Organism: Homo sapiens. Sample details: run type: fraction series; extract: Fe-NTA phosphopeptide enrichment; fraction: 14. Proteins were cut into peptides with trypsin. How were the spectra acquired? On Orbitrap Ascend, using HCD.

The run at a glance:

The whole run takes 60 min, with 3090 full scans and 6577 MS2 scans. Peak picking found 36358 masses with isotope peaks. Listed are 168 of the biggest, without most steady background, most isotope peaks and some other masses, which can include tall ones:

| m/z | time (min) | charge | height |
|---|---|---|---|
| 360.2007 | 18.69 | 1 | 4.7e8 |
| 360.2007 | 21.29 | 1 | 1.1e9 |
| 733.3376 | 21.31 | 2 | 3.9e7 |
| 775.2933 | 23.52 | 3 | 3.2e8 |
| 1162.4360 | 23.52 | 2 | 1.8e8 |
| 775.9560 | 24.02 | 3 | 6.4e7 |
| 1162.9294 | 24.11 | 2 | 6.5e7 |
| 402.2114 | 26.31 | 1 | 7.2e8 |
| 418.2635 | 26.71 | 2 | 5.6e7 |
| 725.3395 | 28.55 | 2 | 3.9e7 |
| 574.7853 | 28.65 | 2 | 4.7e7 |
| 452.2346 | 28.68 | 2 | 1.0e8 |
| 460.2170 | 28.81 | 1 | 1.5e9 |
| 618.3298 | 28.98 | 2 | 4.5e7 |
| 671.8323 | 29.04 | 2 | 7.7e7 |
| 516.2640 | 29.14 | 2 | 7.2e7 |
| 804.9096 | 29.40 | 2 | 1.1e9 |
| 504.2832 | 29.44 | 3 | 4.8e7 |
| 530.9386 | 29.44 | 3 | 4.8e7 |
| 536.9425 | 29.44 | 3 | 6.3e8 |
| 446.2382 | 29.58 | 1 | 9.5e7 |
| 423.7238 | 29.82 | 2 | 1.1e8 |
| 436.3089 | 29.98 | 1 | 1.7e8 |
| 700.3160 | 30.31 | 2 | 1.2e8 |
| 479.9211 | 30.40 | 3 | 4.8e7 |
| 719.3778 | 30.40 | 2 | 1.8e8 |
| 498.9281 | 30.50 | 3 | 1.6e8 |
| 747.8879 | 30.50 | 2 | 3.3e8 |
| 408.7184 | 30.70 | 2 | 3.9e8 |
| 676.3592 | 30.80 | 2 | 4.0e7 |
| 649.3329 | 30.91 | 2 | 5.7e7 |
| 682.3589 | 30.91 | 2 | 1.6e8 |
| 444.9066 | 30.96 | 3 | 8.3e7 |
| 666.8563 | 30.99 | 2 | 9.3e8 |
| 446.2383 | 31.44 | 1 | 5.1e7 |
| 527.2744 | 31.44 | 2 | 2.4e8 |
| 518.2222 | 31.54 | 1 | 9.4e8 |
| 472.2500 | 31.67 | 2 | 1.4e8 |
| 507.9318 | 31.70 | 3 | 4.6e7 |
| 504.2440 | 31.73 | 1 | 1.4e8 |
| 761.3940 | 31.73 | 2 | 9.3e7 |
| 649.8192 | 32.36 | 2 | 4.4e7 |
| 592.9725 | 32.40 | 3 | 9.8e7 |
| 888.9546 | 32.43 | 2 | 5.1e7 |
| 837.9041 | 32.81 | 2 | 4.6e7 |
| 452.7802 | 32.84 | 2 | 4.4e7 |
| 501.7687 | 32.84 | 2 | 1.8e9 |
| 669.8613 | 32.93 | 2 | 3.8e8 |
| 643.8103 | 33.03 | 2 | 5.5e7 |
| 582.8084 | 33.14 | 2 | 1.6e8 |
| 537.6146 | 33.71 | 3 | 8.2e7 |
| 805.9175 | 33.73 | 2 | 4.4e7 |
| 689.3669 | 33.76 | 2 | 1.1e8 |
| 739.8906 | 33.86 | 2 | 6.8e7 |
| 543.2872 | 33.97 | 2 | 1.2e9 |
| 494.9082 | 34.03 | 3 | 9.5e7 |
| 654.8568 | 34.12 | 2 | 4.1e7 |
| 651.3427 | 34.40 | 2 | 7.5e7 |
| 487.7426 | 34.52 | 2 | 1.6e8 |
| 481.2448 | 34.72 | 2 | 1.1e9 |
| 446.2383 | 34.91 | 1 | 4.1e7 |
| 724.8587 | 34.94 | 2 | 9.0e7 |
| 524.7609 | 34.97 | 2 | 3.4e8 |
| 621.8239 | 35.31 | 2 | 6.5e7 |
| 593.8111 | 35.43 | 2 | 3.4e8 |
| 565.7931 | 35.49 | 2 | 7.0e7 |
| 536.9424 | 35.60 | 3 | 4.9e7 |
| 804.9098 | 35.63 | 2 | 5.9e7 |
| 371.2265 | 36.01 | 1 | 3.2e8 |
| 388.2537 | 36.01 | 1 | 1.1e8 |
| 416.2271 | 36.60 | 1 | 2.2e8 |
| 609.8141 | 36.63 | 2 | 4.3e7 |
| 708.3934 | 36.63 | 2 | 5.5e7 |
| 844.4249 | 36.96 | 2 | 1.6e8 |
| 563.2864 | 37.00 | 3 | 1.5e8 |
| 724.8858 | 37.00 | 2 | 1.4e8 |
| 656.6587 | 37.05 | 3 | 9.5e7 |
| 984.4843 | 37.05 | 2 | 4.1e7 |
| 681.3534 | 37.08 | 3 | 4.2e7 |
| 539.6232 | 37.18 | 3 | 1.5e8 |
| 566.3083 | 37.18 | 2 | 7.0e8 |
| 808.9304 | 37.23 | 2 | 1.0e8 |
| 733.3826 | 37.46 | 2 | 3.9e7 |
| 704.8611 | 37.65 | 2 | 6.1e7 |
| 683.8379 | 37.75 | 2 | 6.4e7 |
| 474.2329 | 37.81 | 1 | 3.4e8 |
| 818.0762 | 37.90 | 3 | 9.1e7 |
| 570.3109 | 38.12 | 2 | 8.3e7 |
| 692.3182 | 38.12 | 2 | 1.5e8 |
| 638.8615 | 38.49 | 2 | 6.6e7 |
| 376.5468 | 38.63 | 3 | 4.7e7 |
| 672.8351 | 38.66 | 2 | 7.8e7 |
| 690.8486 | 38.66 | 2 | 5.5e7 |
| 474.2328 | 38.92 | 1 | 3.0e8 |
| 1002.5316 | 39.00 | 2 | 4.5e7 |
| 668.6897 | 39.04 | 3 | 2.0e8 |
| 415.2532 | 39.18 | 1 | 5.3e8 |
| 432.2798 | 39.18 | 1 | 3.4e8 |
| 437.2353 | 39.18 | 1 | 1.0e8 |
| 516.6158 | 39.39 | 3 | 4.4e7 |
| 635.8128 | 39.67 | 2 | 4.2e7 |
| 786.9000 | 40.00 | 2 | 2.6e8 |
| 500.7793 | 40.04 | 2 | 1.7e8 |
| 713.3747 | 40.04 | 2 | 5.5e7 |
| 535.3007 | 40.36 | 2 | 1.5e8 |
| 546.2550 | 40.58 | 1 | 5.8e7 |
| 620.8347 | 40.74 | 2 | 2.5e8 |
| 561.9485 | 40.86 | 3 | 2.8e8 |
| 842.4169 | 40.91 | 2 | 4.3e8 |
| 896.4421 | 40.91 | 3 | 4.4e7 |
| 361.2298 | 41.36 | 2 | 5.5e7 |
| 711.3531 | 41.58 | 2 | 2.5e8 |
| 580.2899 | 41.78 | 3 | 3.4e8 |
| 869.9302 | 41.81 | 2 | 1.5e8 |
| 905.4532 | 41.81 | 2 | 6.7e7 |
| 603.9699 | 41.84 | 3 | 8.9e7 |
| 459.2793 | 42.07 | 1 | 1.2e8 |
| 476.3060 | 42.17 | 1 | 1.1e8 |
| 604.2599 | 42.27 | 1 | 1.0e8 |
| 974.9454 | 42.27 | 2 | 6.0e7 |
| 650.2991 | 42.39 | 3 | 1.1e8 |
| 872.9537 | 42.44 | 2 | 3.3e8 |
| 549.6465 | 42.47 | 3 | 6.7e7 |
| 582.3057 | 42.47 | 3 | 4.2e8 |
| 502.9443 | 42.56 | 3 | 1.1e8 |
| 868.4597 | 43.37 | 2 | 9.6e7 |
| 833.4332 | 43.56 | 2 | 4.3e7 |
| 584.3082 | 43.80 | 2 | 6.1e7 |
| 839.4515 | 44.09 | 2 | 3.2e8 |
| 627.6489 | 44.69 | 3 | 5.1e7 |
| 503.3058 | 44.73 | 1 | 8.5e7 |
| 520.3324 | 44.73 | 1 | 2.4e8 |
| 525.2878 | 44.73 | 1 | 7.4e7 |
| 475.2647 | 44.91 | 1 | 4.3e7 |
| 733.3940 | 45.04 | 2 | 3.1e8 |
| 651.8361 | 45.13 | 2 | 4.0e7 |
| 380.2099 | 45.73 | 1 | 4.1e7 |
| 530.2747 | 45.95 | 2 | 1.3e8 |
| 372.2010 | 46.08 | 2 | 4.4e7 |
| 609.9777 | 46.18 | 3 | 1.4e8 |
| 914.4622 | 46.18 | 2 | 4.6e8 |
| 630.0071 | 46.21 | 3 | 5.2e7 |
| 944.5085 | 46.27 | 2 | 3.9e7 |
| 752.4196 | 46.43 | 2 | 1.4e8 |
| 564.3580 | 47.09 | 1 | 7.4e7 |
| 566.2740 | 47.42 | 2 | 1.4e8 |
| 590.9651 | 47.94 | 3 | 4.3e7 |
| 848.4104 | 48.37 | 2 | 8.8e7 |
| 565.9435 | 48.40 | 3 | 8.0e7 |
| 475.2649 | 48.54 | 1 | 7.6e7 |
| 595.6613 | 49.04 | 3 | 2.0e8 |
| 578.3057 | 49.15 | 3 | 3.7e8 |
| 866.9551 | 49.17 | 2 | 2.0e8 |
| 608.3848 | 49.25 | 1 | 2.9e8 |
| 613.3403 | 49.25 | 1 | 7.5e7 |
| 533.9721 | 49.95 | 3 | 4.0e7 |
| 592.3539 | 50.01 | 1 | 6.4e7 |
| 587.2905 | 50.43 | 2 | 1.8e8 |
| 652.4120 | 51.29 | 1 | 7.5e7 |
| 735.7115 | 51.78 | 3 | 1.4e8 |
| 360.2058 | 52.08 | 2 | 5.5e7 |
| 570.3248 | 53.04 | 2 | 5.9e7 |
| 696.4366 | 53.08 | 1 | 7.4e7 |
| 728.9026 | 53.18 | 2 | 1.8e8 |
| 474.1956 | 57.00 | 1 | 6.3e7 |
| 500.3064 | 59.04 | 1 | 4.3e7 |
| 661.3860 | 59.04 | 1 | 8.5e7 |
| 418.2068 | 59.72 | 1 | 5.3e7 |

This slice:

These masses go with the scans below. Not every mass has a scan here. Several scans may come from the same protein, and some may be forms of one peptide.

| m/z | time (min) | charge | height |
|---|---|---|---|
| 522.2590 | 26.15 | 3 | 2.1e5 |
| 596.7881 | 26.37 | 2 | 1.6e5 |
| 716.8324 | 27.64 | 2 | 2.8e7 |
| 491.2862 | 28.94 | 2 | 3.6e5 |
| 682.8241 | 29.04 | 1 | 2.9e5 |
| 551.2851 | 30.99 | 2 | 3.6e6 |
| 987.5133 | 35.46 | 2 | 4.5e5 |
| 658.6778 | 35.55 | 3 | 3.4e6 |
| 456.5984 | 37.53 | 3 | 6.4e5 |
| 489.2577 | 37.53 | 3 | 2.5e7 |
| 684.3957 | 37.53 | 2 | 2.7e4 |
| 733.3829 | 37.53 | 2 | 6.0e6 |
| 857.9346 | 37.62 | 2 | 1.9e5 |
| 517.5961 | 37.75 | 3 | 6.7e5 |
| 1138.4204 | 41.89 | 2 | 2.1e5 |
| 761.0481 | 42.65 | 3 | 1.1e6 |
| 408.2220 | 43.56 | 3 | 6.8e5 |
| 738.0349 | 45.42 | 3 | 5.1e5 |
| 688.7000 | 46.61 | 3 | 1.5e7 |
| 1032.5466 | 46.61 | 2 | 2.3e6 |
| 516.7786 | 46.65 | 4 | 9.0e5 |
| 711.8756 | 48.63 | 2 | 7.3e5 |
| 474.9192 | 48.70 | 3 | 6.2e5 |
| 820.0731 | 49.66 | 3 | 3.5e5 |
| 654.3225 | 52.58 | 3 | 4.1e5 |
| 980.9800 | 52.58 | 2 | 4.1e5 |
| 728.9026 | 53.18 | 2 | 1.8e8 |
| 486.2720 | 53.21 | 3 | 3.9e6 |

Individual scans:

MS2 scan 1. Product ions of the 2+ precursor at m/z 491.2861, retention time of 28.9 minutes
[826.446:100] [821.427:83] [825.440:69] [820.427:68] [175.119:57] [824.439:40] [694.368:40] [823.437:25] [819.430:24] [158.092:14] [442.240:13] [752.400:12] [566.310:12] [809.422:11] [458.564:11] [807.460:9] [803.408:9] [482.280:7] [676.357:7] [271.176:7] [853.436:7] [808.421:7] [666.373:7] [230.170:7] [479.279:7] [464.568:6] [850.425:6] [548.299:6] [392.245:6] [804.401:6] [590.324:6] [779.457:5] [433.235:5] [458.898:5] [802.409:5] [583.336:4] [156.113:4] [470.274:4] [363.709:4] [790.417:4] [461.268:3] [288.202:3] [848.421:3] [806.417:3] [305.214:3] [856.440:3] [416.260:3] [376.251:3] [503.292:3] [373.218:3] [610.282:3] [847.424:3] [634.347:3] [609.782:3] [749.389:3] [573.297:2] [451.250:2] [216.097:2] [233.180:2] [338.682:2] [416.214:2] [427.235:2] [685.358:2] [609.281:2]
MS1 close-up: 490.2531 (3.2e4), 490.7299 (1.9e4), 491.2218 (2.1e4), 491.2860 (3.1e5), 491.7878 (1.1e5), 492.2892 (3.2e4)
Best candidate: (+304.21)-SSSGALR
Est. probability: 98%
Competing matches: n/a
Matched peaks: [(175.119, "y1"), (694.368, "b5"), (158.092, "y1-NH3"), (566.310, "b3"), (482.280, "prec-H2O(2+)"), (676.357, "b5-H2O"), (271.176, "y2-NH3"), (666.373, "a5"), (479.279, "b2"), (548.299, "b3-H2O"), (392.245, "b1"), (590.324, "y6"), (461.268, "b2-H2O"), (288.202, "y2"), (305.214, "cleaved tag"), (416.260, "y4"), (503.292, "y5"), (573.297, "y6-NH3"), (216.097, "internal SGA")]

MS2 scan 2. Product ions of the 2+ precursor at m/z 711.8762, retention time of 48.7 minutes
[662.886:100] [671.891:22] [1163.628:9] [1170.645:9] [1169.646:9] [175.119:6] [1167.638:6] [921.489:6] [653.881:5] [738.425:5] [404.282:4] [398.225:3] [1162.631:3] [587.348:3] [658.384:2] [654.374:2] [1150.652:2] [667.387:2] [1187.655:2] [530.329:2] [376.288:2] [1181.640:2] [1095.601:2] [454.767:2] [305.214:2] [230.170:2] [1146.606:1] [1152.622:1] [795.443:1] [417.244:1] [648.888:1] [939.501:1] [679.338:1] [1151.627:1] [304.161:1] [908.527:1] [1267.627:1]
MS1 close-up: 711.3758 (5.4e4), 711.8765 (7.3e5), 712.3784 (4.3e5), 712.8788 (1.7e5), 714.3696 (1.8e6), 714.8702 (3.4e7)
Best candidate: (+304.21)-VGGS(+79.97)AHLLER
Est. probability: 99%
Competing matches: n/a
Matched peaks: [(662.886, "prec-H3PO4(2+)"), (175.119, "y1"), (921.489, "y9-H3PO4"), (738.425, "y6"), (404.282, "b1"), (398.225, "b6-H3PO4(2+)"), (587.348, "b4-H3PO4"), (658.384, "b5-H3PO4"), (1150.652, "b9-H3PO4"), (667.387, "y5"), (530.329, "y4"), (376.288, "a1"), (454.767, "b7-H3PO4(2+)"), (305.214, "cleaved tag"), (795.443, "b6-H3PO4"), (417.244, "y3"), (304.161, "y2"), (908.527, "b7-H3PO4")]

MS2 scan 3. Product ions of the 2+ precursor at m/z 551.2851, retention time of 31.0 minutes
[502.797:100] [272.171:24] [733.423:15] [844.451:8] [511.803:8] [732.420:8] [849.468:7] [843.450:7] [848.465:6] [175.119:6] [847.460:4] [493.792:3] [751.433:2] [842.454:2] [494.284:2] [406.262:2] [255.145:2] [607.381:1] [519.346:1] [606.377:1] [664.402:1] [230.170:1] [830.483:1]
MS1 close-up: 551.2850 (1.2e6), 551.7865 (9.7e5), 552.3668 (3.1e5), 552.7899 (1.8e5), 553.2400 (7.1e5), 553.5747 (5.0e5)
Best candidate: (+304.21)-TLSGS(+79.97)PR
Est. probability: 99%
Competing matches: n/a
Matched peaks: [(272.171, "y2"), (732.420, "b5-H3PO4"), (175.119, "y1"), (406.262, "b1"), (255.145, "y2-NH3"), (519.346, "b2"), (606.377, "b3")]

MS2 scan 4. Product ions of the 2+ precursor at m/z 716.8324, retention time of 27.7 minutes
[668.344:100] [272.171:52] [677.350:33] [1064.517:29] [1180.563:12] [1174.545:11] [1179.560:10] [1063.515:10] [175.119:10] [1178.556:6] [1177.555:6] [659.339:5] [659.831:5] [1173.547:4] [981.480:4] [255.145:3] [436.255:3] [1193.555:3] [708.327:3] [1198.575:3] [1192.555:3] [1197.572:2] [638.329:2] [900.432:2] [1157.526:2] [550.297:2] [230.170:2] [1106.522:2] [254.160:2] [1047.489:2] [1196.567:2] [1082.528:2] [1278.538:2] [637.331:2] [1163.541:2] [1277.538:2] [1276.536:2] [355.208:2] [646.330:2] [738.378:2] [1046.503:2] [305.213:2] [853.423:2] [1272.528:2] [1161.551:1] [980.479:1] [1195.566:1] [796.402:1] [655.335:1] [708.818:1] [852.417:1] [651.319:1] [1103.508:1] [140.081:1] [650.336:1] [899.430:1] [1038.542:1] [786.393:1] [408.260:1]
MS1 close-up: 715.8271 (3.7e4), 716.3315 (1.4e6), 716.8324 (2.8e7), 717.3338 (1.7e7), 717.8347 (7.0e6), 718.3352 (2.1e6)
Best candidate: (+304.21)-MNSTGGQT(+79.97)PR
Est. probability: 99%
Competing matches: n/a
Matched peaks: [(272.171, "y2"), (1063.515, "b8-H3PO4"), (175.119, "y1"), (255.145, "y2-NH3"), (436.255, "b1"), (550.297, "b2"), (254.160, "y2-H2O"), (637.331, "b3"), (355.208, "y3-H3PO4"), (738.378, "b4"), (305.213, "cleaved tag"), (980.479, "b7"), (852.417, "b6"), (899.430, "y9-H3PO4"), (408.260, "a1")]

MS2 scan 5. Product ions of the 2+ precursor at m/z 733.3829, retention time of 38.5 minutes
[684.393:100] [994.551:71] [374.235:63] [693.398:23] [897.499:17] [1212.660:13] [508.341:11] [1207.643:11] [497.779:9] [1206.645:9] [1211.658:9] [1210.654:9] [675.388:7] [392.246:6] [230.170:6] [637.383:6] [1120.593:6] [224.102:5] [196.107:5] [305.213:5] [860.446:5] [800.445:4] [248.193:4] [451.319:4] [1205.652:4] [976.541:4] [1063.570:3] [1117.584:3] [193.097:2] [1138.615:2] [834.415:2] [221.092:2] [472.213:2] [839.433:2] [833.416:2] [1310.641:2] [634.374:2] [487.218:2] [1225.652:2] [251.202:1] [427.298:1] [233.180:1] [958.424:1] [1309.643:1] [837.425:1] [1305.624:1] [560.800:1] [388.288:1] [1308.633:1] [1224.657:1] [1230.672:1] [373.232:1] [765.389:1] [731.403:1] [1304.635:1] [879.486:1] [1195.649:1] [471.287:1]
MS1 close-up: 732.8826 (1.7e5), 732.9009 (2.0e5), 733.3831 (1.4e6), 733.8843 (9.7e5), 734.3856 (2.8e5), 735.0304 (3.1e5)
Best candidate: (+304.21)-S(+79.97)PPYEGK(+304.21)
Est. probability: 99%
Competing matches: n/a
Matched peaks: [(684.393, "prec-H3PO4(2+)"), (994.551, "y6"), (897.499, "y5"), (508.341, "y2"), (497.779, "y6(2+)"), (637.383, "y3"), (305.213, "cleaved tag"), (860.446, "b5-H3PO4"), (800.445, "y4"), (451.319, "y1"), (976.541, "y6-H2O"), (472.213, "b1"), (487.218, "internal PPYE"), (958.424, "b5"), (731.403, "b4-H3PO4"), (879.486, "y5-H2O"), (471.287, "b2-H3PO4")]

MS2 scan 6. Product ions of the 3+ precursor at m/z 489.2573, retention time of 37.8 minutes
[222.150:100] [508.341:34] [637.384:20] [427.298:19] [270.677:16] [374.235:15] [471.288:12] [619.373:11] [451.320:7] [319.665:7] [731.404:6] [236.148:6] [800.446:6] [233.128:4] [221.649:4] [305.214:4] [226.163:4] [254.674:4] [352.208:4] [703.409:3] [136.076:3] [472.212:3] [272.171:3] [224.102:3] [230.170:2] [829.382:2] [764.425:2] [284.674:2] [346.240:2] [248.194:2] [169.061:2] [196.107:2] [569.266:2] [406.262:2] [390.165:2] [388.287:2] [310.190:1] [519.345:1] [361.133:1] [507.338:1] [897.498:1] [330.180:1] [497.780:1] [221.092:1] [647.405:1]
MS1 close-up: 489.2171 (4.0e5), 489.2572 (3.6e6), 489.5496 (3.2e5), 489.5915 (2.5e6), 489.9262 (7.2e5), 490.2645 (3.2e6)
Same neutral mass as scan 5, in a different charge state. The peaks in common include that scan's b1, y1, y2, y3, y4, y5 and y6(2+).
Best candidate: (+304.21)-S(+79.97)PPYEGK(+304.21)
Est. probability: 99%
Competing matches: n/a
Matched peaks: [(508.341, "y2"), (637.384, "y3"), (471.288, "b2-H3PO4"), (619.373, "y3-H2O"), (451.320, "y1"), (731.404, "b4-H3PO4"), (800.446, "y4"), (305.214, "cleaved tag"), (226.163, "y1(2+)"), (254.674, "y2(2+)"), (136.076, "immonium Y"), (472.212, "b1"), (829.382, "b4"), (569.266, "b2"), (390.165, "internal PYE"), (310.190, "y3-H2O(2+)"), (897.498, "y5"), (497.780, "y6(2+)")]

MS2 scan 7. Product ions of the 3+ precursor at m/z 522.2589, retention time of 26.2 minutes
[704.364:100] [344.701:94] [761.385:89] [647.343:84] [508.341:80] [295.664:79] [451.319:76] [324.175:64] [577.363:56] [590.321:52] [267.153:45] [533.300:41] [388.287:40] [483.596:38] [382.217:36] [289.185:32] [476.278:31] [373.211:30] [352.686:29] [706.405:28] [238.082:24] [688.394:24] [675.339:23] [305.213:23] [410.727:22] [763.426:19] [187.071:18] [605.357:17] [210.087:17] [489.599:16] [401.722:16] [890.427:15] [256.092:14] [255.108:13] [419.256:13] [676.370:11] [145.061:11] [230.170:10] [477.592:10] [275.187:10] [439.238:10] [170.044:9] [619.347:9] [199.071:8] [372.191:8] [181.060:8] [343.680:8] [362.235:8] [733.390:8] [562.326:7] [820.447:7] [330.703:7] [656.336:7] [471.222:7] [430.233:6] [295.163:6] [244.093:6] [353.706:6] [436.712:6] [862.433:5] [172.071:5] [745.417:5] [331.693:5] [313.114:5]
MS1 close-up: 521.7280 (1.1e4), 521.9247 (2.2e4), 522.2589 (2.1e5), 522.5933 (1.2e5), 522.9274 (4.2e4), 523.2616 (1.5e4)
Best candidate: (+304.21)-GGGGGGGGES(+79.97)GK(+304.21)
Est. probability: 99%
Competing matches: n/a
Matched peaks: [(704.364, "b7"), (761.385, "b8"), (647.343, "b6"), (508.341, "y2"), (451.319, "y1"), (577.363, "y3-H3PO4"), (590.321, "b5"), (533.300, "b4"), (382.217, "y5-H3PO4(2+)"), (289.185, "y3-H3PO4(2+)"), (476.278, "b3"), (706.405, "y4-H3PO4"), (675.339, "y3"), (305.213, "cleaved tag"), (410.727, "y6-H3PO4(2+)"), (763.426, "y5-H3PO4"), (187.071, "internal GE"), (489.599, "prec-H3PO4(3+)"), (890.427, "b9"), (419.256, "b2"), (676.370, "a7"), (439.238, "y7-H3PO4(2+)"), (619.347, "a6"), (362.235, "b1"), (733.390, "a8"), (562.326, "a5"), (820.447, "y6-H3PO4"), (244.093, "internal GGE"), (353.706, "y4-H3PO4(2+)"), (862.433, "a9"), (172.071, "internal GGG")]

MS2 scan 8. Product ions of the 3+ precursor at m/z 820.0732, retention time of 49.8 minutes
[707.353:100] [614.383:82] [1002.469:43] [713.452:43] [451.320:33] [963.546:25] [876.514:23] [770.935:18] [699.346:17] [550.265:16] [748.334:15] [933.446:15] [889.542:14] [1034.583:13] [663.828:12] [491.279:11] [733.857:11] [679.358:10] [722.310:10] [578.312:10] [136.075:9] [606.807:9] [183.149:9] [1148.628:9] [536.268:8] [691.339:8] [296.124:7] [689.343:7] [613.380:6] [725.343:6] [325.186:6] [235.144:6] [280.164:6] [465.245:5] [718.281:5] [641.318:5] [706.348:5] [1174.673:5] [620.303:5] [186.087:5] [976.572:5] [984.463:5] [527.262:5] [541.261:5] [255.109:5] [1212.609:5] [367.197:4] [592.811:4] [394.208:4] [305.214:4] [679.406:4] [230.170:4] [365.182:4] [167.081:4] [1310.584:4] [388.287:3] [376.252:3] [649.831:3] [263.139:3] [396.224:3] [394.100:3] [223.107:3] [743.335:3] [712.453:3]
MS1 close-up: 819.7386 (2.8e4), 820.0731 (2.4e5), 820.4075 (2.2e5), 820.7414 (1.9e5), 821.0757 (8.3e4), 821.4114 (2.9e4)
Best candidate: (+304.21)-ADSEPES(+79.97)PLNASYVYK(+304.21)
Est. probability: 99%
Competing matches: n/a
Matched peaks: [(707.353, "b4"), (614.383, "y2"), (1002.469, "b7-H3PO4"), (713.452, "y3"), (451.320, "y1"), (963.546, "y5"), (876.514, "y4"), (933.446, "b6"), (1034.583, "y6"), (491.279, "b2"), (679.358, "a4"), (578.312, "b3"), (136.075, "immonium Y"), (1148.628, "y7"), (689.343, "b4-H2O"), (325.186, "internal PLN"), (235.144, "internal YV-CO"), (718.281, "internal PES(+79.97)PLN"), (186.087, "internal NA"), (984.463, "y14(2+)"), (1212.609, "b9-H3PO4"), (305.214, "cleaved tag"), (1310.584, "b9"), (376.252, "b1"), (263.139, "internal YV"), (396.224, "internal PLNA"), (394.100, "internal PES(+79.97)")]

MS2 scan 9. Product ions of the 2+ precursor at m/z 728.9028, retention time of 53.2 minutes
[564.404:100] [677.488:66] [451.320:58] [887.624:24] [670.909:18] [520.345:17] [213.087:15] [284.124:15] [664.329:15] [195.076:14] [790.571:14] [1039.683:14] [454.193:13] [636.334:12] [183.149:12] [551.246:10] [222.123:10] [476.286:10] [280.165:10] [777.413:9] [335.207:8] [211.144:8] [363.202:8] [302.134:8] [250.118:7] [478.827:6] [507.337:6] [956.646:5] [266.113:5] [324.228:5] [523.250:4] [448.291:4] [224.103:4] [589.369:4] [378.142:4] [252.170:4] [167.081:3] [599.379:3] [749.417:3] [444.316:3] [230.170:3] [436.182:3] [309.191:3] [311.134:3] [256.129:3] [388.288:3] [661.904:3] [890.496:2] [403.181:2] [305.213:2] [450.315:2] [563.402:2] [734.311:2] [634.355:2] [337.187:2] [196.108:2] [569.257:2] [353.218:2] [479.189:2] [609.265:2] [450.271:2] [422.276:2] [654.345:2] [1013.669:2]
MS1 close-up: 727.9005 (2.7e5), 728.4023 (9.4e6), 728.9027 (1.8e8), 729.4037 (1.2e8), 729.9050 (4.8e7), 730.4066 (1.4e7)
Best candidate: (+42.01)-TSATS(+79.97)PIILK(+304.21)
Est. probability: 99%
Competing matches: n/a
Matched peaks: [(564.404, "y2"), (677.488, "y3"), (451.320, "y1"), (887.624, "y5"), (213.087, "b2-H2O"), (284.124, "b3-H2O"), (790.571, "y4"), (183.149, "internal PI-CO"), (211.144, "internal PI"), (302.134, "b3"), (478.827, "y6-H3PO4(2+)"), (956.646, "y6-H3PO4"), (324.228, "internal PII"), (378.142, "internal S(+79.97)PI"), (444.316, "y5(2+)"), (403.181, "b4"), (305.213, "cleaved tag"), (569.257, "b6-H3PO4"), (479.189, "internal TS(+79.97)PI")]

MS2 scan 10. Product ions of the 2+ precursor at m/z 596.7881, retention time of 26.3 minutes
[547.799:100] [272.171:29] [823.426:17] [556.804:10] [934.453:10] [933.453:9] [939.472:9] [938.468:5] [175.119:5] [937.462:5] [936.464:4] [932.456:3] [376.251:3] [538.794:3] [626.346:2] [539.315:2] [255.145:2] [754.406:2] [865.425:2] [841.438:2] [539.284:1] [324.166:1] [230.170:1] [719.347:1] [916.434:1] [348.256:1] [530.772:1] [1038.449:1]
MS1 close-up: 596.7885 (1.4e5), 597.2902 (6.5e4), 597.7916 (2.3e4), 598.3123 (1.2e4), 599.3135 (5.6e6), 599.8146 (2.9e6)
Best candidate: (+304.21)-AYSQS(+79.97)PR
Est. probability: 99%
Competing matches: n/a
Matched peaks: [(547.799, "prec-H3PO4(2+)"), (272.171, "y2"), (823.426, "b5-H3PO4"), (175.119, "y1"), (376.251, "b1"), (626.346, "b3"), (539.315, "b2"), (255.145, "y2-NH3"), (754.406, "b4"), (719.347, "y6-H3PO4"), (348.256, "a1")]

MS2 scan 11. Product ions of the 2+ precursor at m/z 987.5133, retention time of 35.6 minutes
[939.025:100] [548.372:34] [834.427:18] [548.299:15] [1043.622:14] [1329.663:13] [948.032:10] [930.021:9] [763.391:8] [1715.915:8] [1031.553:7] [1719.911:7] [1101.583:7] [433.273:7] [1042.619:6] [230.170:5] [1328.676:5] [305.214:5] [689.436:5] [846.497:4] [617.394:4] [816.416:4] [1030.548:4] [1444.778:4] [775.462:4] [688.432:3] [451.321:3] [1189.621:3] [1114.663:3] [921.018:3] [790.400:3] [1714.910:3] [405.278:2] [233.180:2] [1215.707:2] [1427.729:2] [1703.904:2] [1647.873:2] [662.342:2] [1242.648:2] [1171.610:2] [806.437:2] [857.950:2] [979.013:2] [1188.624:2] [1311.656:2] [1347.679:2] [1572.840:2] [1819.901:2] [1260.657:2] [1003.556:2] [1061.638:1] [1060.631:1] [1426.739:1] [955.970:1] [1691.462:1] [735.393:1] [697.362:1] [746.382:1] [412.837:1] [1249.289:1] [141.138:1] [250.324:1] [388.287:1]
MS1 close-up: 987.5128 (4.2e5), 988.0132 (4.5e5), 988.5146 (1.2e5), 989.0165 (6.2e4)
Best candidate: (+304.21)-QDGGTAPVASAS(+79.97)PK(+304.21)
Est. probability: 99%
Competing matches: n/a
Matched peaks: [(548.372, "y2"), (834.427, "b6"), (548.299, "b2"), (763.391, "b5"), (1101.583, "b9"), (433.273, "b1"), (1042.619, "y8-H3PO4"), (1328.676, "b12-H3PO4"), (305.214, "cleaved tag"), (846.497, "y6-H3PO4"), (617.394, "y3-H3PO4"), (816.416, "b6-H2O"), (1030.548, "b8"), (775.462, "y5-H3PO4"), (688.432, "y4-H3PO4"), (451.321, "y1"), (405.278, "a1"), (662.342, "b4"), (806.437, "a6"), (1188.624, "b10"), (735.393, "a5"), (697.362, "y3-H2O")]

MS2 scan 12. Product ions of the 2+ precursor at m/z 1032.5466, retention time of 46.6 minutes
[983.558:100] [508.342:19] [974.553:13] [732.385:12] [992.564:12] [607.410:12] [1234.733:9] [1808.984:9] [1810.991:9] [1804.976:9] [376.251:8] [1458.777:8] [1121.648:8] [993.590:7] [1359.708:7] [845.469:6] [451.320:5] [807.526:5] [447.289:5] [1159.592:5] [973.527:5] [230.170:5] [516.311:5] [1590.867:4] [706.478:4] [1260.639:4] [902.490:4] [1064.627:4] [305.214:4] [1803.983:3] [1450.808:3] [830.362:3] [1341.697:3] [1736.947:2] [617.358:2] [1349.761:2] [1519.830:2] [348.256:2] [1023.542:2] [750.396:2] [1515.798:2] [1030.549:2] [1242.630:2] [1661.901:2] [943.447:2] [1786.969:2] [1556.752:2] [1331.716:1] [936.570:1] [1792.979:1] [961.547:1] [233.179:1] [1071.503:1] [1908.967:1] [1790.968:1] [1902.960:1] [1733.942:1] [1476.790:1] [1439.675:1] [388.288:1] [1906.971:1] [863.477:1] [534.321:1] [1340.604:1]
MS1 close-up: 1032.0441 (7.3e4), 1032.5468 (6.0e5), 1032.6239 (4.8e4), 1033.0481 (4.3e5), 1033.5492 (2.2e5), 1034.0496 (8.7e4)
Best candidate: (+304.21)-AAS(+79.97)TDLGAGETVVGK(+304.21)
Est. probability: 80%
Competing matches: (+304.21)-AAST(+79.97)DLGAGETVVGK(+304.21) [20%]
The peaks do not settle the modification site.
Matched peaks (best match): [(983.558, "prec-H3PO4(2+)"), (508.342, "y2"), (732.385, "b5-H3PO4"), (607.410, "y3"), (1234.733, "y10"), (376.251, "b1"), (1458.777, "b13-H3PO4"), (1121.648, "y9"), (993.590, "y7"), (1359.708, "b12-H3PO4"), (845.469, "b6-H3PO4"), (451.320, "y1"), (807.526, "y5"), (447.289, "b2"), (1159.592, "b10-H3PO4"), (973.527, "b8-H3PO4"), (516.311, "b3-H3PO4"), (1590.867, "y14-H3PO4"), (706.478, "y4"), (1260.639, "b11-H3PO4"), (902.490, "b7-H3PO4"), (1064.627, "y8"), (305.214, "cleaved tag"), (1450.808, "y12"), (830.362, "b5"), (617.358, "b4-H3PO4"), (1349.761, "y11"), (1519.830, "y13-H3PO4"), (348.256, "a1"), (1023.542, "prec-H2O(2+)"), (1515.798, "b14-H3PO4"), (1030.549, "b9-H3PO4"), (943.447, "b6"), (1556.752, "b13"), (936.570, "y6"), (1071.503, "b8"), (1439.675, "b12-H2O"), (1340.604, "b11-H2O")]

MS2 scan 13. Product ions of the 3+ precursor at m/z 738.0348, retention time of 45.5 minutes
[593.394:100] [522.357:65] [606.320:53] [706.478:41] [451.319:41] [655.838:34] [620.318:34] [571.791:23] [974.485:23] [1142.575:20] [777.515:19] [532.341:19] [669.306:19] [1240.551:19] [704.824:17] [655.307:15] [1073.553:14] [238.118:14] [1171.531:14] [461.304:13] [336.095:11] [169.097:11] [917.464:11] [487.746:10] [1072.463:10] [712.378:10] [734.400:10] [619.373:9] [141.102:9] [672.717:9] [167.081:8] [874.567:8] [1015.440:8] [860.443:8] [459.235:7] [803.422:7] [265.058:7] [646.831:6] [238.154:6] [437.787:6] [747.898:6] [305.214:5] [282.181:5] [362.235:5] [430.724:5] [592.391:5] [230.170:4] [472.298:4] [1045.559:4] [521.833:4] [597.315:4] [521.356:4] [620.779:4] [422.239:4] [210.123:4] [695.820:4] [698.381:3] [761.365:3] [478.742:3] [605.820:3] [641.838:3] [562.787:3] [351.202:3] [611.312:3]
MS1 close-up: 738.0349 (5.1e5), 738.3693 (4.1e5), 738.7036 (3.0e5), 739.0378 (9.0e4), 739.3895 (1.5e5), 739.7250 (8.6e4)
Best candidate: (+304.21)-GVASDS(+79.97)GGGVS(+79.97)PALAAK(+304.21)
Est. probability: 99%
Competing matches: n/a
Matched peaks: [(593.394, "y3"), (522.357, "y2"), (706.478, "y4"), (451.319, "y1"), (974.485, "b9-H3PO4"), (777.515, "y5"), (532.341, "b3"), (1240.551, "b11-H3PO4"), (1073.553, "b10-H3PO4"), (1171.531, "b10"), (461.304, "b2"), (336.095, "internal S(+79.97)PA"), (169.097, "internal PA"), (917.464, "b8-H3PO4"), (1072.463, "b9"), (734.400, "b5"), (619.373, "b4"), (141.102, "internal PA-CO"), (874.567, "y6"), (1015.440, "b8"), (860.443, "b7-H3PO4"), (803.422, "b6-H3PO4"), (265.058, "internal S(+79.97)P"), (437.787, "y6(2+)"), (305.214, "cleaved tag"), (282.181, "internal PAL"), (362.235, "b1"), (472.298, "y7-H3PO4(2+)"), (521.833, "y8-H3PO4(2+)")]

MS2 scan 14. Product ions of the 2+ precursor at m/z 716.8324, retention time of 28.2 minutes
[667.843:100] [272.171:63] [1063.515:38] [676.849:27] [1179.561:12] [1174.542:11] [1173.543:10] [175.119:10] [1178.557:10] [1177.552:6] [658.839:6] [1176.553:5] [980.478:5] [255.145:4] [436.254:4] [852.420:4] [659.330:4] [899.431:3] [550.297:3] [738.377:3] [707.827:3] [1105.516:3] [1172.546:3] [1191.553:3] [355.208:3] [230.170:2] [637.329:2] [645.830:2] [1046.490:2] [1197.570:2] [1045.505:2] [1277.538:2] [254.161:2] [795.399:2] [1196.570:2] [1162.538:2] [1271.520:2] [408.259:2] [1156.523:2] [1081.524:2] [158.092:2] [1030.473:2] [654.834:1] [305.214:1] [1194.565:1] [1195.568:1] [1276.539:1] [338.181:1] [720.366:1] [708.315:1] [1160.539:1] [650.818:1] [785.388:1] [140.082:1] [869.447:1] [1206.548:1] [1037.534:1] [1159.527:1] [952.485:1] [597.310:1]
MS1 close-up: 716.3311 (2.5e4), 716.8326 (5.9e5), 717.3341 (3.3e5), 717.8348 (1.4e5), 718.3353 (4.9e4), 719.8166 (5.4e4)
The same precursor as scan 4. The peaks in common include that scan's b1, b2, b3, b4, b6, b7, y1 and y2.
Best candidate: (+304.21)-MNSTGGQT(+79.97)PR
Est. probability: 99%
Competing matches: n/a
Matched peaks: [(667.843, "prec-H3PO4(2+)"), (272.171, "y2"), (1063.515, "b8-H3PO4"), (175.119, "y1"), (980.478, "b7"), (255.145, "y2-NH3"), (436.254, "b1"), (852.420, "b6"), (899.431, "y9-H3PO4"), (550.297, "b2"), (738.377, "b4"), (707.827, "prec-H2O(2+)"), (355.208, "y3-H3PO4"), (637.329, "b3"), (254.161, "y2-H2O"), (795.399, "b5"), (408.259, "a1"), (158.092, "y1-NH3"), (305.214, "cleaved tag"), (720.366, "b4-H2O"), (708.315, "prec-NH3(2+)"), (785.388, "y8-H3PO4"), (952.485, "a7"), (597.310, "y6-H3PO4")]

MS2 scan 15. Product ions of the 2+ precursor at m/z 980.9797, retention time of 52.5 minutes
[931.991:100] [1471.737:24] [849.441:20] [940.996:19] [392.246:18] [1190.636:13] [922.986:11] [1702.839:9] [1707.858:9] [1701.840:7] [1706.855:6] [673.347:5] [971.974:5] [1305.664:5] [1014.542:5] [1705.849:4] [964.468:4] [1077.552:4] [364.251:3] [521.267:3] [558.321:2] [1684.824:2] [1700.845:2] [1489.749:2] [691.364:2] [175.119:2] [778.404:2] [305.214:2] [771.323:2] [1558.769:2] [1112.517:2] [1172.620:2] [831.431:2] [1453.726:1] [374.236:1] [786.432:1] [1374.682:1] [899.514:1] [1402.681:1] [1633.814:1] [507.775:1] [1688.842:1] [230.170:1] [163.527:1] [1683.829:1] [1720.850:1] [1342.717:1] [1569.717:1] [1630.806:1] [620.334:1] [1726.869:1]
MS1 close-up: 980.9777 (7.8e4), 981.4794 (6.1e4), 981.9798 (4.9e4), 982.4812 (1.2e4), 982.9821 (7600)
Best candidate: (+304.21)-SPS(+79.97)DLLDASAVSATSR
Est. probability: 95%
Competing matches: (+304.21)-S(+79.97)PSDLLDASAVSATSR [5%]
The peaks do not settle the modification site.
Matched peaks (best match): [(931.991, "prec-H3PO4(2+)"), (1471.737, "y15-H3PO4"), (849.441, "y9"), (392.246, "b1"), (1190.636, "y12"), (673.347, "b4-H3PO4"), (971.974, "prec-H2O(2+)"), (1305.664, "y13"), (1014.542, "b7-H3PO4"), (964.468, "y10"), (1077.552, "y11"), (364.251, "a1"), (521.267, "y5"), (558.321, "b3-H3PO4"), (175.119, "y1"), (778.404, "y8"), (305.214, "cleaved tag"), (771.323, "b4"), (1112.517, "b7"), (1172.620, "b9-H3PO4"), (831.431, "y9-H2O"), (786.432, "b5-H3PO4"), (1374.682, "y14-H3PO4"), (899.514, "b6-H3PO4"), (1342.717, "b11-H3PO4"), (1569.717, "y15"), (620.334, "y6")]

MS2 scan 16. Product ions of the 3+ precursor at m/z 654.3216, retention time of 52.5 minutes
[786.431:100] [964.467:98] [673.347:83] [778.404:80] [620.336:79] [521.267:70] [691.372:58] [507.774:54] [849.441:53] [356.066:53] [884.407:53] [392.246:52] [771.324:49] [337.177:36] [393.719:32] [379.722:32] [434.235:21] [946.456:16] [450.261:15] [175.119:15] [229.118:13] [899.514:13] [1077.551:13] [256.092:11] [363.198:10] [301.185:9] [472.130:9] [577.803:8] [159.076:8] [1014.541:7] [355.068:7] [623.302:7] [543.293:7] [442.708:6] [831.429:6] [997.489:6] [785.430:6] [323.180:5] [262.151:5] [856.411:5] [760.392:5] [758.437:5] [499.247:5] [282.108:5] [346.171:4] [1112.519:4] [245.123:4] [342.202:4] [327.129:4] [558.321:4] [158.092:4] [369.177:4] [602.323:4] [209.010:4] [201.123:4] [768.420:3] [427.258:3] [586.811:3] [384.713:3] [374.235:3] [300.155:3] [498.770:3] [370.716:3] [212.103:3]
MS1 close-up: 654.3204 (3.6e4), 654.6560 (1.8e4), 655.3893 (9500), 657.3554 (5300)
Same neutral mass as scan 15, at another charge and at about the same time. The peaks in common include that scan's b7, y1, y5, y6, y8, y9, y10 and y11.
Best candidate: (+304.21)-SPS(+79.97)DLLDASAVSATSR
Est. probability: 90%
Competing matches: (+304.21)-S(+79.97)PSDLLDASAVSATSR [5%]
The peaks do not settle the modification site.
Matched peaks (best match): [(786.431, "b5-H3PO4"), (964.467, "y10"), (673.347, "b4-H3PO4"), (778.404, "y8"), (620.336, "y6"), (521.267, "y5"), (691.372, "y7"), (849.441, "y9"), (884.407, "b5"), (392.246, "b1"), (771.324, "b4"), (434.235, "y4"), (946.456, "y10-H2O"), (175.119, "y1"), (229.118, "internal DL"), (899.514, "b6-H3PO4"), (1077.551, "y11"), (363.198, "y3"), (159.076, "internal AS"), (1014.541, "b7-H3PO4"), (831.429, "y9-H2O"), (997.489, "b6"), (262.151, "y2"), (856.411, "a5"), (760.392, "y8-H2O"), (346.171, "y3-NH3"), (1112.519, "b7"), (245.123, "y2-NH3"), (342.202, "internal DLL"), (558.321, "b3-H3PO4"), (158.092, "y1-NH3"), (602.323, "y6-H2O"), (201.123, "internal DL-CO"), (586.811, "y12-H2O(2+)"), (300.155, "internal LDA")]

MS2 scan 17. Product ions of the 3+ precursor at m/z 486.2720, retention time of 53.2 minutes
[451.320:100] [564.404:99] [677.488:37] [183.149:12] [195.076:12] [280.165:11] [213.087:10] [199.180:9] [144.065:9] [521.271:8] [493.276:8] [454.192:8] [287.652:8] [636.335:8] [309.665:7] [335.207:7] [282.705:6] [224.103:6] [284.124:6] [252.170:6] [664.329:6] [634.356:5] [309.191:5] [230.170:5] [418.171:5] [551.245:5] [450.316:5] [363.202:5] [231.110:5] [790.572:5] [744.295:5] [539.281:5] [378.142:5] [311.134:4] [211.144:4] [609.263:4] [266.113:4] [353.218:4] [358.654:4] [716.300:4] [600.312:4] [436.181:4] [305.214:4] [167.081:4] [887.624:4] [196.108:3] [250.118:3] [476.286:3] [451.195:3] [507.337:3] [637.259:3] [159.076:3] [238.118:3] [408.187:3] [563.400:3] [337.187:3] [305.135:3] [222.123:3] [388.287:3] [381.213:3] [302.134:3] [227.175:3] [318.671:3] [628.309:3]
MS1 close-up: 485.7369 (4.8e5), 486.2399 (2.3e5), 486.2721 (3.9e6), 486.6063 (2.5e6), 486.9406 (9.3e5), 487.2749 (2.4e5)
The same neutral mass as scan 9, at another charge and at about the same time. Recurring here: that scan's b3, y1, y2, y3, y4 and y5.
Best candidate: (+42.01)-TSATS(+79.97)PIILK(+304.21)
Est. probability: 70%
Competing matches: (+42.01)-TSAT(+79.97)SPIILK(+304.21) [20%]; (+42.01)-TS(+79.97)ATSPIILK(+304.21) [5%]
The peaks do not settle the modification site.
Matched peaks (best match): [(451.320, "y1"), (564.404, "y2"), (677.488, "y3"), (183.149, "internal PI-CO"), (213.087, "b2-H2O"), (199.180, "internal II-CO"), (144.065, "b1"), (282.705, "y2(2+)"), (284.124, "b3-H2O"), (790.572, "y4"), (378.142, "internal S(+79.97)PI"), (211.144, "internal PI"), (305.214, "cleaved tag"), (887.624, "y5"), (159.076, "internal SA"), (302.134, "b3"), (227.175, "internal II")]

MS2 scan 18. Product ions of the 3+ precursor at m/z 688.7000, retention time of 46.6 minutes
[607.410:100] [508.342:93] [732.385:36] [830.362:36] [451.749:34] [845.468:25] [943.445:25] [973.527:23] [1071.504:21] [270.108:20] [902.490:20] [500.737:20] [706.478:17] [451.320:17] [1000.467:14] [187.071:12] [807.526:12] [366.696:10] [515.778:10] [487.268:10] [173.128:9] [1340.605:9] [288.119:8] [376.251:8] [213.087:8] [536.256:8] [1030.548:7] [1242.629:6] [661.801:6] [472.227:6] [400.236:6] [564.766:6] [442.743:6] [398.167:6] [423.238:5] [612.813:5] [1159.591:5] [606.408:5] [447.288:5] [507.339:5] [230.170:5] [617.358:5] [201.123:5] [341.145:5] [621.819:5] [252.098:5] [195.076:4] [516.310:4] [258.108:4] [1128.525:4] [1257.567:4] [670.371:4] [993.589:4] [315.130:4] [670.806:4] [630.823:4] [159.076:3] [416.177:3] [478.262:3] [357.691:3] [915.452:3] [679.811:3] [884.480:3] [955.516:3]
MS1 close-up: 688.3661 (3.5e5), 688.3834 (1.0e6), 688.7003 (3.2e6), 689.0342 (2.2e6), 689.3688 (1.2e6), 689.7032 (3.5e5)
Best candidate: (+304.21)-AAS(+79.97)TDLGAGETVVGK(+304.21)
Est. probability: 85%
Competing matches: (+304.21)-AAST(+79.97)DLGAGETVVGK(+304.21) [10%]
The peaks do not settle the modification site.
Matched peaks (best match): [(607.410, "y3"), (508.342, "y2"), (732.385, "b5-H3PO4"), (830.362, "b5"), (845.468, "b6-H3PO4"), (943.445, "b6"), (973.527, "b8-H3PO4"), (1071.504, "b8"), (270.108, "internal GET-H2O"), (902.490, "b7-H3PO4"), (706.478, "y4"), (451.320, "y1"), (1000.467, "b7"), (187.071, "internal GE"), (807.526, "y5"), (173.128, "internal TV-CO"), (1340.605, "b11-H2O"), (288.119, "internal GET"), (376.251, "b1"), (1030.548, "b9-H3PO4"), (1159.591, "b10-H3PO4"), (447.288, "b2"), (617.358, "b4-H3PO4"), (201.123, "internal TV"), (516.310, "b3-H3PO4"), (258.108, "internal AGE"), (1128.525, "b9"), (1257.567, "b10"), (993.589, "y7"), (315.130, "internal GAGE"), (159.076, "internal GE-CO"), (915.452, "a6")]

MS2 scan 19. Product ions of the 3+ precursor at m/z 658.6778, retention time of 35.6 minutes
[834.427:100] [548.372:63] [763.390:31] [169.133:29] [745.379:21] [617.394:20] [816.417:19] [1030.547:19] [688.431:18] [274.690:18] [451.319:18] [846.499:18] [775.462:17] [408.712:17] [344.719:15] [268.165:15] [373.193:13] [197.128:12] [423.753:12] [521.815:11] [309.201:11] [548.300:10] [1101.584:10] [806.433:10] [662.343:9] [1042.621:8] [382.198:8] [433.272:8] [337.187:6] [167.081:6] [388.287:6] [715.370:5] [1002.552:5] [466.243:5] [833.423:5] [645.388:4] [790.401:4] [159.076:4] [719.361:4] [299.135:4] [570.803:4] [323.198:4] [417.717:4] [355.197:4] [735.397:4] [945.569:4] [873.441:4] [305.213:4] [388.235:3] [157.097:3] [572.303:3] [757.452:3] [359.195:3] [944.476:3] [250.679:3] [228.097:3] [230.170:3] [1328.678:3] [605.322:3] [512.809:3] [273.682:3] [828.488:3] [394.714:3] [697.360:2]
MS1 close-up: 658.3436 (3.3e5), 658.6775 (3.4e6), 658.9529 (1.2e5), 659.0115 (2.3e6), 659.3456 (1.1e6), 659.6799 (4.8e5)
The same neutral mass as scan 11, at another charge and at about the same time. The peaks in common include scan 11's b2, b4, b5, b6, b8, b9, y1 and y2.
Best candidate: (+304.21)-QDGGTAPVASAS(+79.97)PK(+304.21)
Est. probability: 99%
Competing matches: n/a
Matched peaks: [(834.427, "b6"), (548.372, "y2"), (763.390, "b5"), (169.133, "internal PV-CO"), (745.379, "b5-H2O"), (617.394, "y3-H3PO4"), (816.417, "b6-H2O"), (1030.547, "b8"), (688.431, "y4-H3PO4"), (274.690, "y2(2+)"), (451.319, "y1"), (846.499, "y6-H3PO4"), (775.462, "y5-H3PO4"), (344.719, "y4-H3PO4(2+)"), (268.165, "internal APV"), (197.128, "internal PV"), (423.753, "y6-H3PO4(2+)"), (521.815, "y8-H3PO4(2+)"), (309.201, "y3-H3PO4(2+)"), (548.300, "b2"), (1101.584, "b9"), (806.433, "a6"), (662.343, "b4"), (1042.621, "y8-H3PO4"), (433.272, "b1"), (715.370, "y3"), (1002.552, "a8"), (159.076, "internal GT"), (570.803, "y8(2+)"), (355.197, "internal PVAS"), (735.397, "a5"), (945.569, "y7-H3PO4"), (873.441, "y5"), (305.213, "cleaved tag"), (388.235, "y5-H3PO4(2+)"), (944.476, "y6"), (1328.678, "b12-H3PO4"), (605.322, "b3"), (697.360, "y3-H2O")]

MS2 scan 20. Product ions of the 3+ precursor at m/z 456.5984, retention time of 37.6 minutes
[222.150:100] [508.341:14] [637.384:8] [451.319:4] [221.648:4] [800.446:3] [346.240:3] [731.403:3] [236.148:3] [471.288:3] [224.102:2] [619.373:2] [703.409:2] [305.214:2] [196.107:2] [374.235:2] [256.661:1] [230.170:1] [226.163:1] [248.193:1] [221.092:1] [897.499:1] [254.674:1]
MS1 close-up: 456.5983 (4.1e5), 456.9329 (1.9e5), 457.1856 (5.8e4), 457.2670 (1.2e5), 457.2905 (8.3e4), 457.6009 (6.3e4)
Compared with scan 6, this peptide measures about 97.98 Da lighter. The peaks in common include that scan's y1, y1(2+), y2, y2(2+), y3, y4 and y5. Shifted by that mass: scan 6's b1 to 374.235, b2 to 471.288, b4 to 731.403.
Best candidate: (+304.21)-S(-18.01)PPYEGK(+304.21)
Est. probability: 90%
Competing matches: n/a
Matched peaks: [(508.341, "y2"), (637.384, "y3"), (451.319, "y1"), (800.446, "y4"), (346.240, "a1"), (731.403, "b4"), (471.288, "b2"), (619.373, "y3-H2O"), (703.409, "a4"), (305.214, "cleaved tag"), (374.235, "b1"), (226.163, "y1(2+)"), (897.499, "y5"), (254.674, "y2(2+)")]

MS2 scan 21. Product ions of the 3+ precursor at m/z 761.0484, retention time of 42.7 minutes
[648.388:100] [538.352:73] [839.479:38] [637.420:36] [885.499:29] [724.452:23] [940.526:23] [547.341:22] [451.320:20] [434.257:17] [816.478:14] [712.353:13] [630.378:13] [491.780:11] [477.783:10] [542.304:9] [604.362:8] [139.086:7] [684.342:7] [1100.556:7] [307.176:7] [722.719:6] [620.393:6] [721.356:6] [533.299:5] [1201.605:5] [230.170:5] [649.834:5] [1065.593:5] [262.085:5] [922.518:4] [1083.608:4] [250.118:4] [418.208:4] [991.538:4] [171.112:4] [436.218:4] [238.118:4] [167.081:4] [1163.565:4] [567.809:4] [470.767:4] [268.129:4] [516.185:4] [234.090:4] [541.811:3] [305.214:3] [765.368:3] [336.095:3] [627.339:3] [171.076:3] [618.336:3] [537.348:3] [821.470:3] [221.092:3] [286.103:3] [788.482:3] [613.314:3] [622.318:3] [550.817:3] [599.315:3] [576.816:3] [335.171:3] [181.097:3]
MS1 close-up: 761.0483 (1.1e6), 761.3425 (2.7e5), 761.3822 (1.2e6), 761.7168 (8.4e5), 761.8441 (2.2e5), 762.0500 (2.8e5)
Best candidate: (+304.21)-ELTPASPT(+79.97)C(+57.02)TN(+0.98)SVSK(+304.21)
Est. probability: 90%
Competing matches: n/a
Matched peaks: [(648.388, "b3"), (538.352, "y2"), (839.479, "y5"), (637.420, "y3"), (885.499, "b6-H2O"), (724.452, "y4"), (940.526, "y6"), (547.341, "b2"), (451.320, "y1"), (434.257, "b1"), (816.478, "b5"), (630.378, "b3-H2O"), (684.342, "y10-H3PO4(2+)"), (1100.556, "y7"), (620.393, "a3"), (262.085, "internal C(+57.02)T"), (922.518, "y6-H2O"), (1083.608, "b8-H3PO4"), (1163.565, "b8-H2O"), (470.767, "y6(2+)"), (234.090, "internal C(+57.02)T-CO"), (305.214, "cleaved tag"), (821.470, "y5-H2O"), (788.482, "a5")]

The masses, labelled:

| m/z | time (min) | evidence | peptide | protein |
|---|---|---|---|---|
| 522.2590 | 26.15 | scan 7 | (+304.21)-GGGGGGGGES(+79.97)GK(+304.21) | FMN2 |
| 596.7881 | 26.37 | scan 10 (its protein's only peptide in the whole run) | (+304.21)-AYSQS(+79.97)PR | USP6NL (rests on one peptide) |
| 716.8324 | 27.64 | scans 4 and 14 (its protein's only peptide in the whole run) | (+304.21)-MNSTGGQT(+79.97)PR | IWS1 (rests on one peptide) |
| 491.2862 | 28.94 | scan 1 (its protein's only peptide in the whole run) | (+304.21)-SSSGALR | DNMT1 (rests on one peptide) |
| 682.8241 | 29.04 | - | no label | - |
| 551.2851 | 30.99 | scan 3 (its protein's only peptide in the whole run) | (+304.21)-TLSGS(+79.97)PR | CABLES1 (or a close relative) (rests on one peptide) |
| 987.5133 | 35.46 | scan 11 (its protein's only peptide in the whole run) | (+304.21)-QDGGTAPVASAS(+79.97)PK(+304.21) | RBM15 (rests on one peptide) |
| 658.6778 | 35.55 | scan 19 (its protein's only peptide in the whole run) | (+304.21)-QDGGTAPVASAS(+79.97)PK(+304.21) | RBM15 (rests on one peptide) |
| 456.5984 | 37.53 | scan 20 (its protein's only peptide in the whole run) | (+304.21)-S(-18.01)PPYEGK(+304.21) | AHDC1 (rests on one peptide) |
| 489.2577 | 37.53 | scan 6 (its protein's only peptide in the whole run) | (+304.21)-S(+79.97)PPYEGK(+304.21) | AHDC1 (rests on one peptide) |
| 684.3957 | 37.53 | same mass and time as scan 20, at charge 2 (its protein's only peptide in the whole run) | (+304.21)-S(-18.01)PPYEGK(+304.21) | AHDC1 (rests on one peptide) |
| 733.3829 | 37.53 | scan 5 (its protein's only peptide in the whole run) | (+304.21)-S(+79.97)PPYEGK(+304.21) | AHDC1 (rests on one peptide) |
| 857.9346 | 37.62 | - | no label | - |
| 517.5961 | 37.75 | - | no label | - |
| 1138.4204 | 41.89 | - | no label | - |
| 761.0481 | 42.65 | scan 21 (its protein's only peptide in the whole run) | (+304.21)-ELTPASPT(+79.97)C(+57.02)TN(+0.98)SVSK(+304.21) | ERCC5 (rests on one peptide) |
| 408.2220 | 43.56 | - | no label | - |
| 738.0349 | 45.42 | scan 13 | (+304.21)-GVASDS(+79.97)GGGVS(+79.97)PALAAK(+304.21) | FMN2 |
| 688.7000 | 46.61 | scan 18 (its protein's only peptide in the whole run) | (+304.21)-AAS(+79.97)TDLGAGETVVGK(+304.21) (site uncertain) | R3HDM1 (rests on one peptide) |
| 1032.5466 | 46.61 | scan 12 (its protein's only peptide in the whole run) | (+304.21)-AAS(+79.97)TDLGAGETVVGK(+304.21) (site uncertain) | R3HDM1 (rests on one peptide) |
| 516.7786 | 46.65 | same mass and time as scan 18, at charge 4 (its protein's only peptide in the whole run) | (+304.21)-AAS(+79.97)TDLGAGETVVGK(+304.21) (site uncertain) | R3HDM1 (rests on one peptide) |
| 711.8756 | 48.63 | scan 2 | (+304.21)-VGGS(+79.97)AHLLER | FMN2 |
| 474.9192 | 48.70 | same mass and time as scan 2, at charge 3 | (+304.21)-VGGS(+79.97)AHLLER | FMN2 |
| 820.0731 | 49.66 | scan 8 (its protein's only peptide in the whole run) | (+304.21)-ADSEPES(+79.97)PLNASYVYK(+304.21) | DDX59 (rests on one peptide) |
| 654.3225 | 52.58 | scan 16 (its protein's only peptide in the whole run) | (+304.21)-SPS(+79.97)DLLDASAVSATSR (site uncertain) | STX10 (rests on one peptide) |
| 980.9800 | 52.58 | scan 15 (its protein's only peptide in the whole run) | (+304.21)-SPS(+79.97)DLLDASAVSATSR (site uncertain) | STX10 (rests on one peptide) |
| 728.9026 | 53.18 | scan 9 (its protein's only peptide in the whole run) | (+42.01)-TSATS(+79.97)PIILK(+304.21) | CTNNA2 (rests on one peptide) |
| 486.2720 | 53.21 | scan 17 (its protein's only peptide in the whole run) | (+42.01)-TSATS(+79.97)PIILK(+304.21) (site uncertain) | CTNNA2 (rests on one peptide) |

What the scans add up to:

- Scans 2, 7 and 13: 3 peptides of Formin-2 (FMN2, Q9NZ56). These scans cover residues 52-63 and 496-522 of its 1722 residues.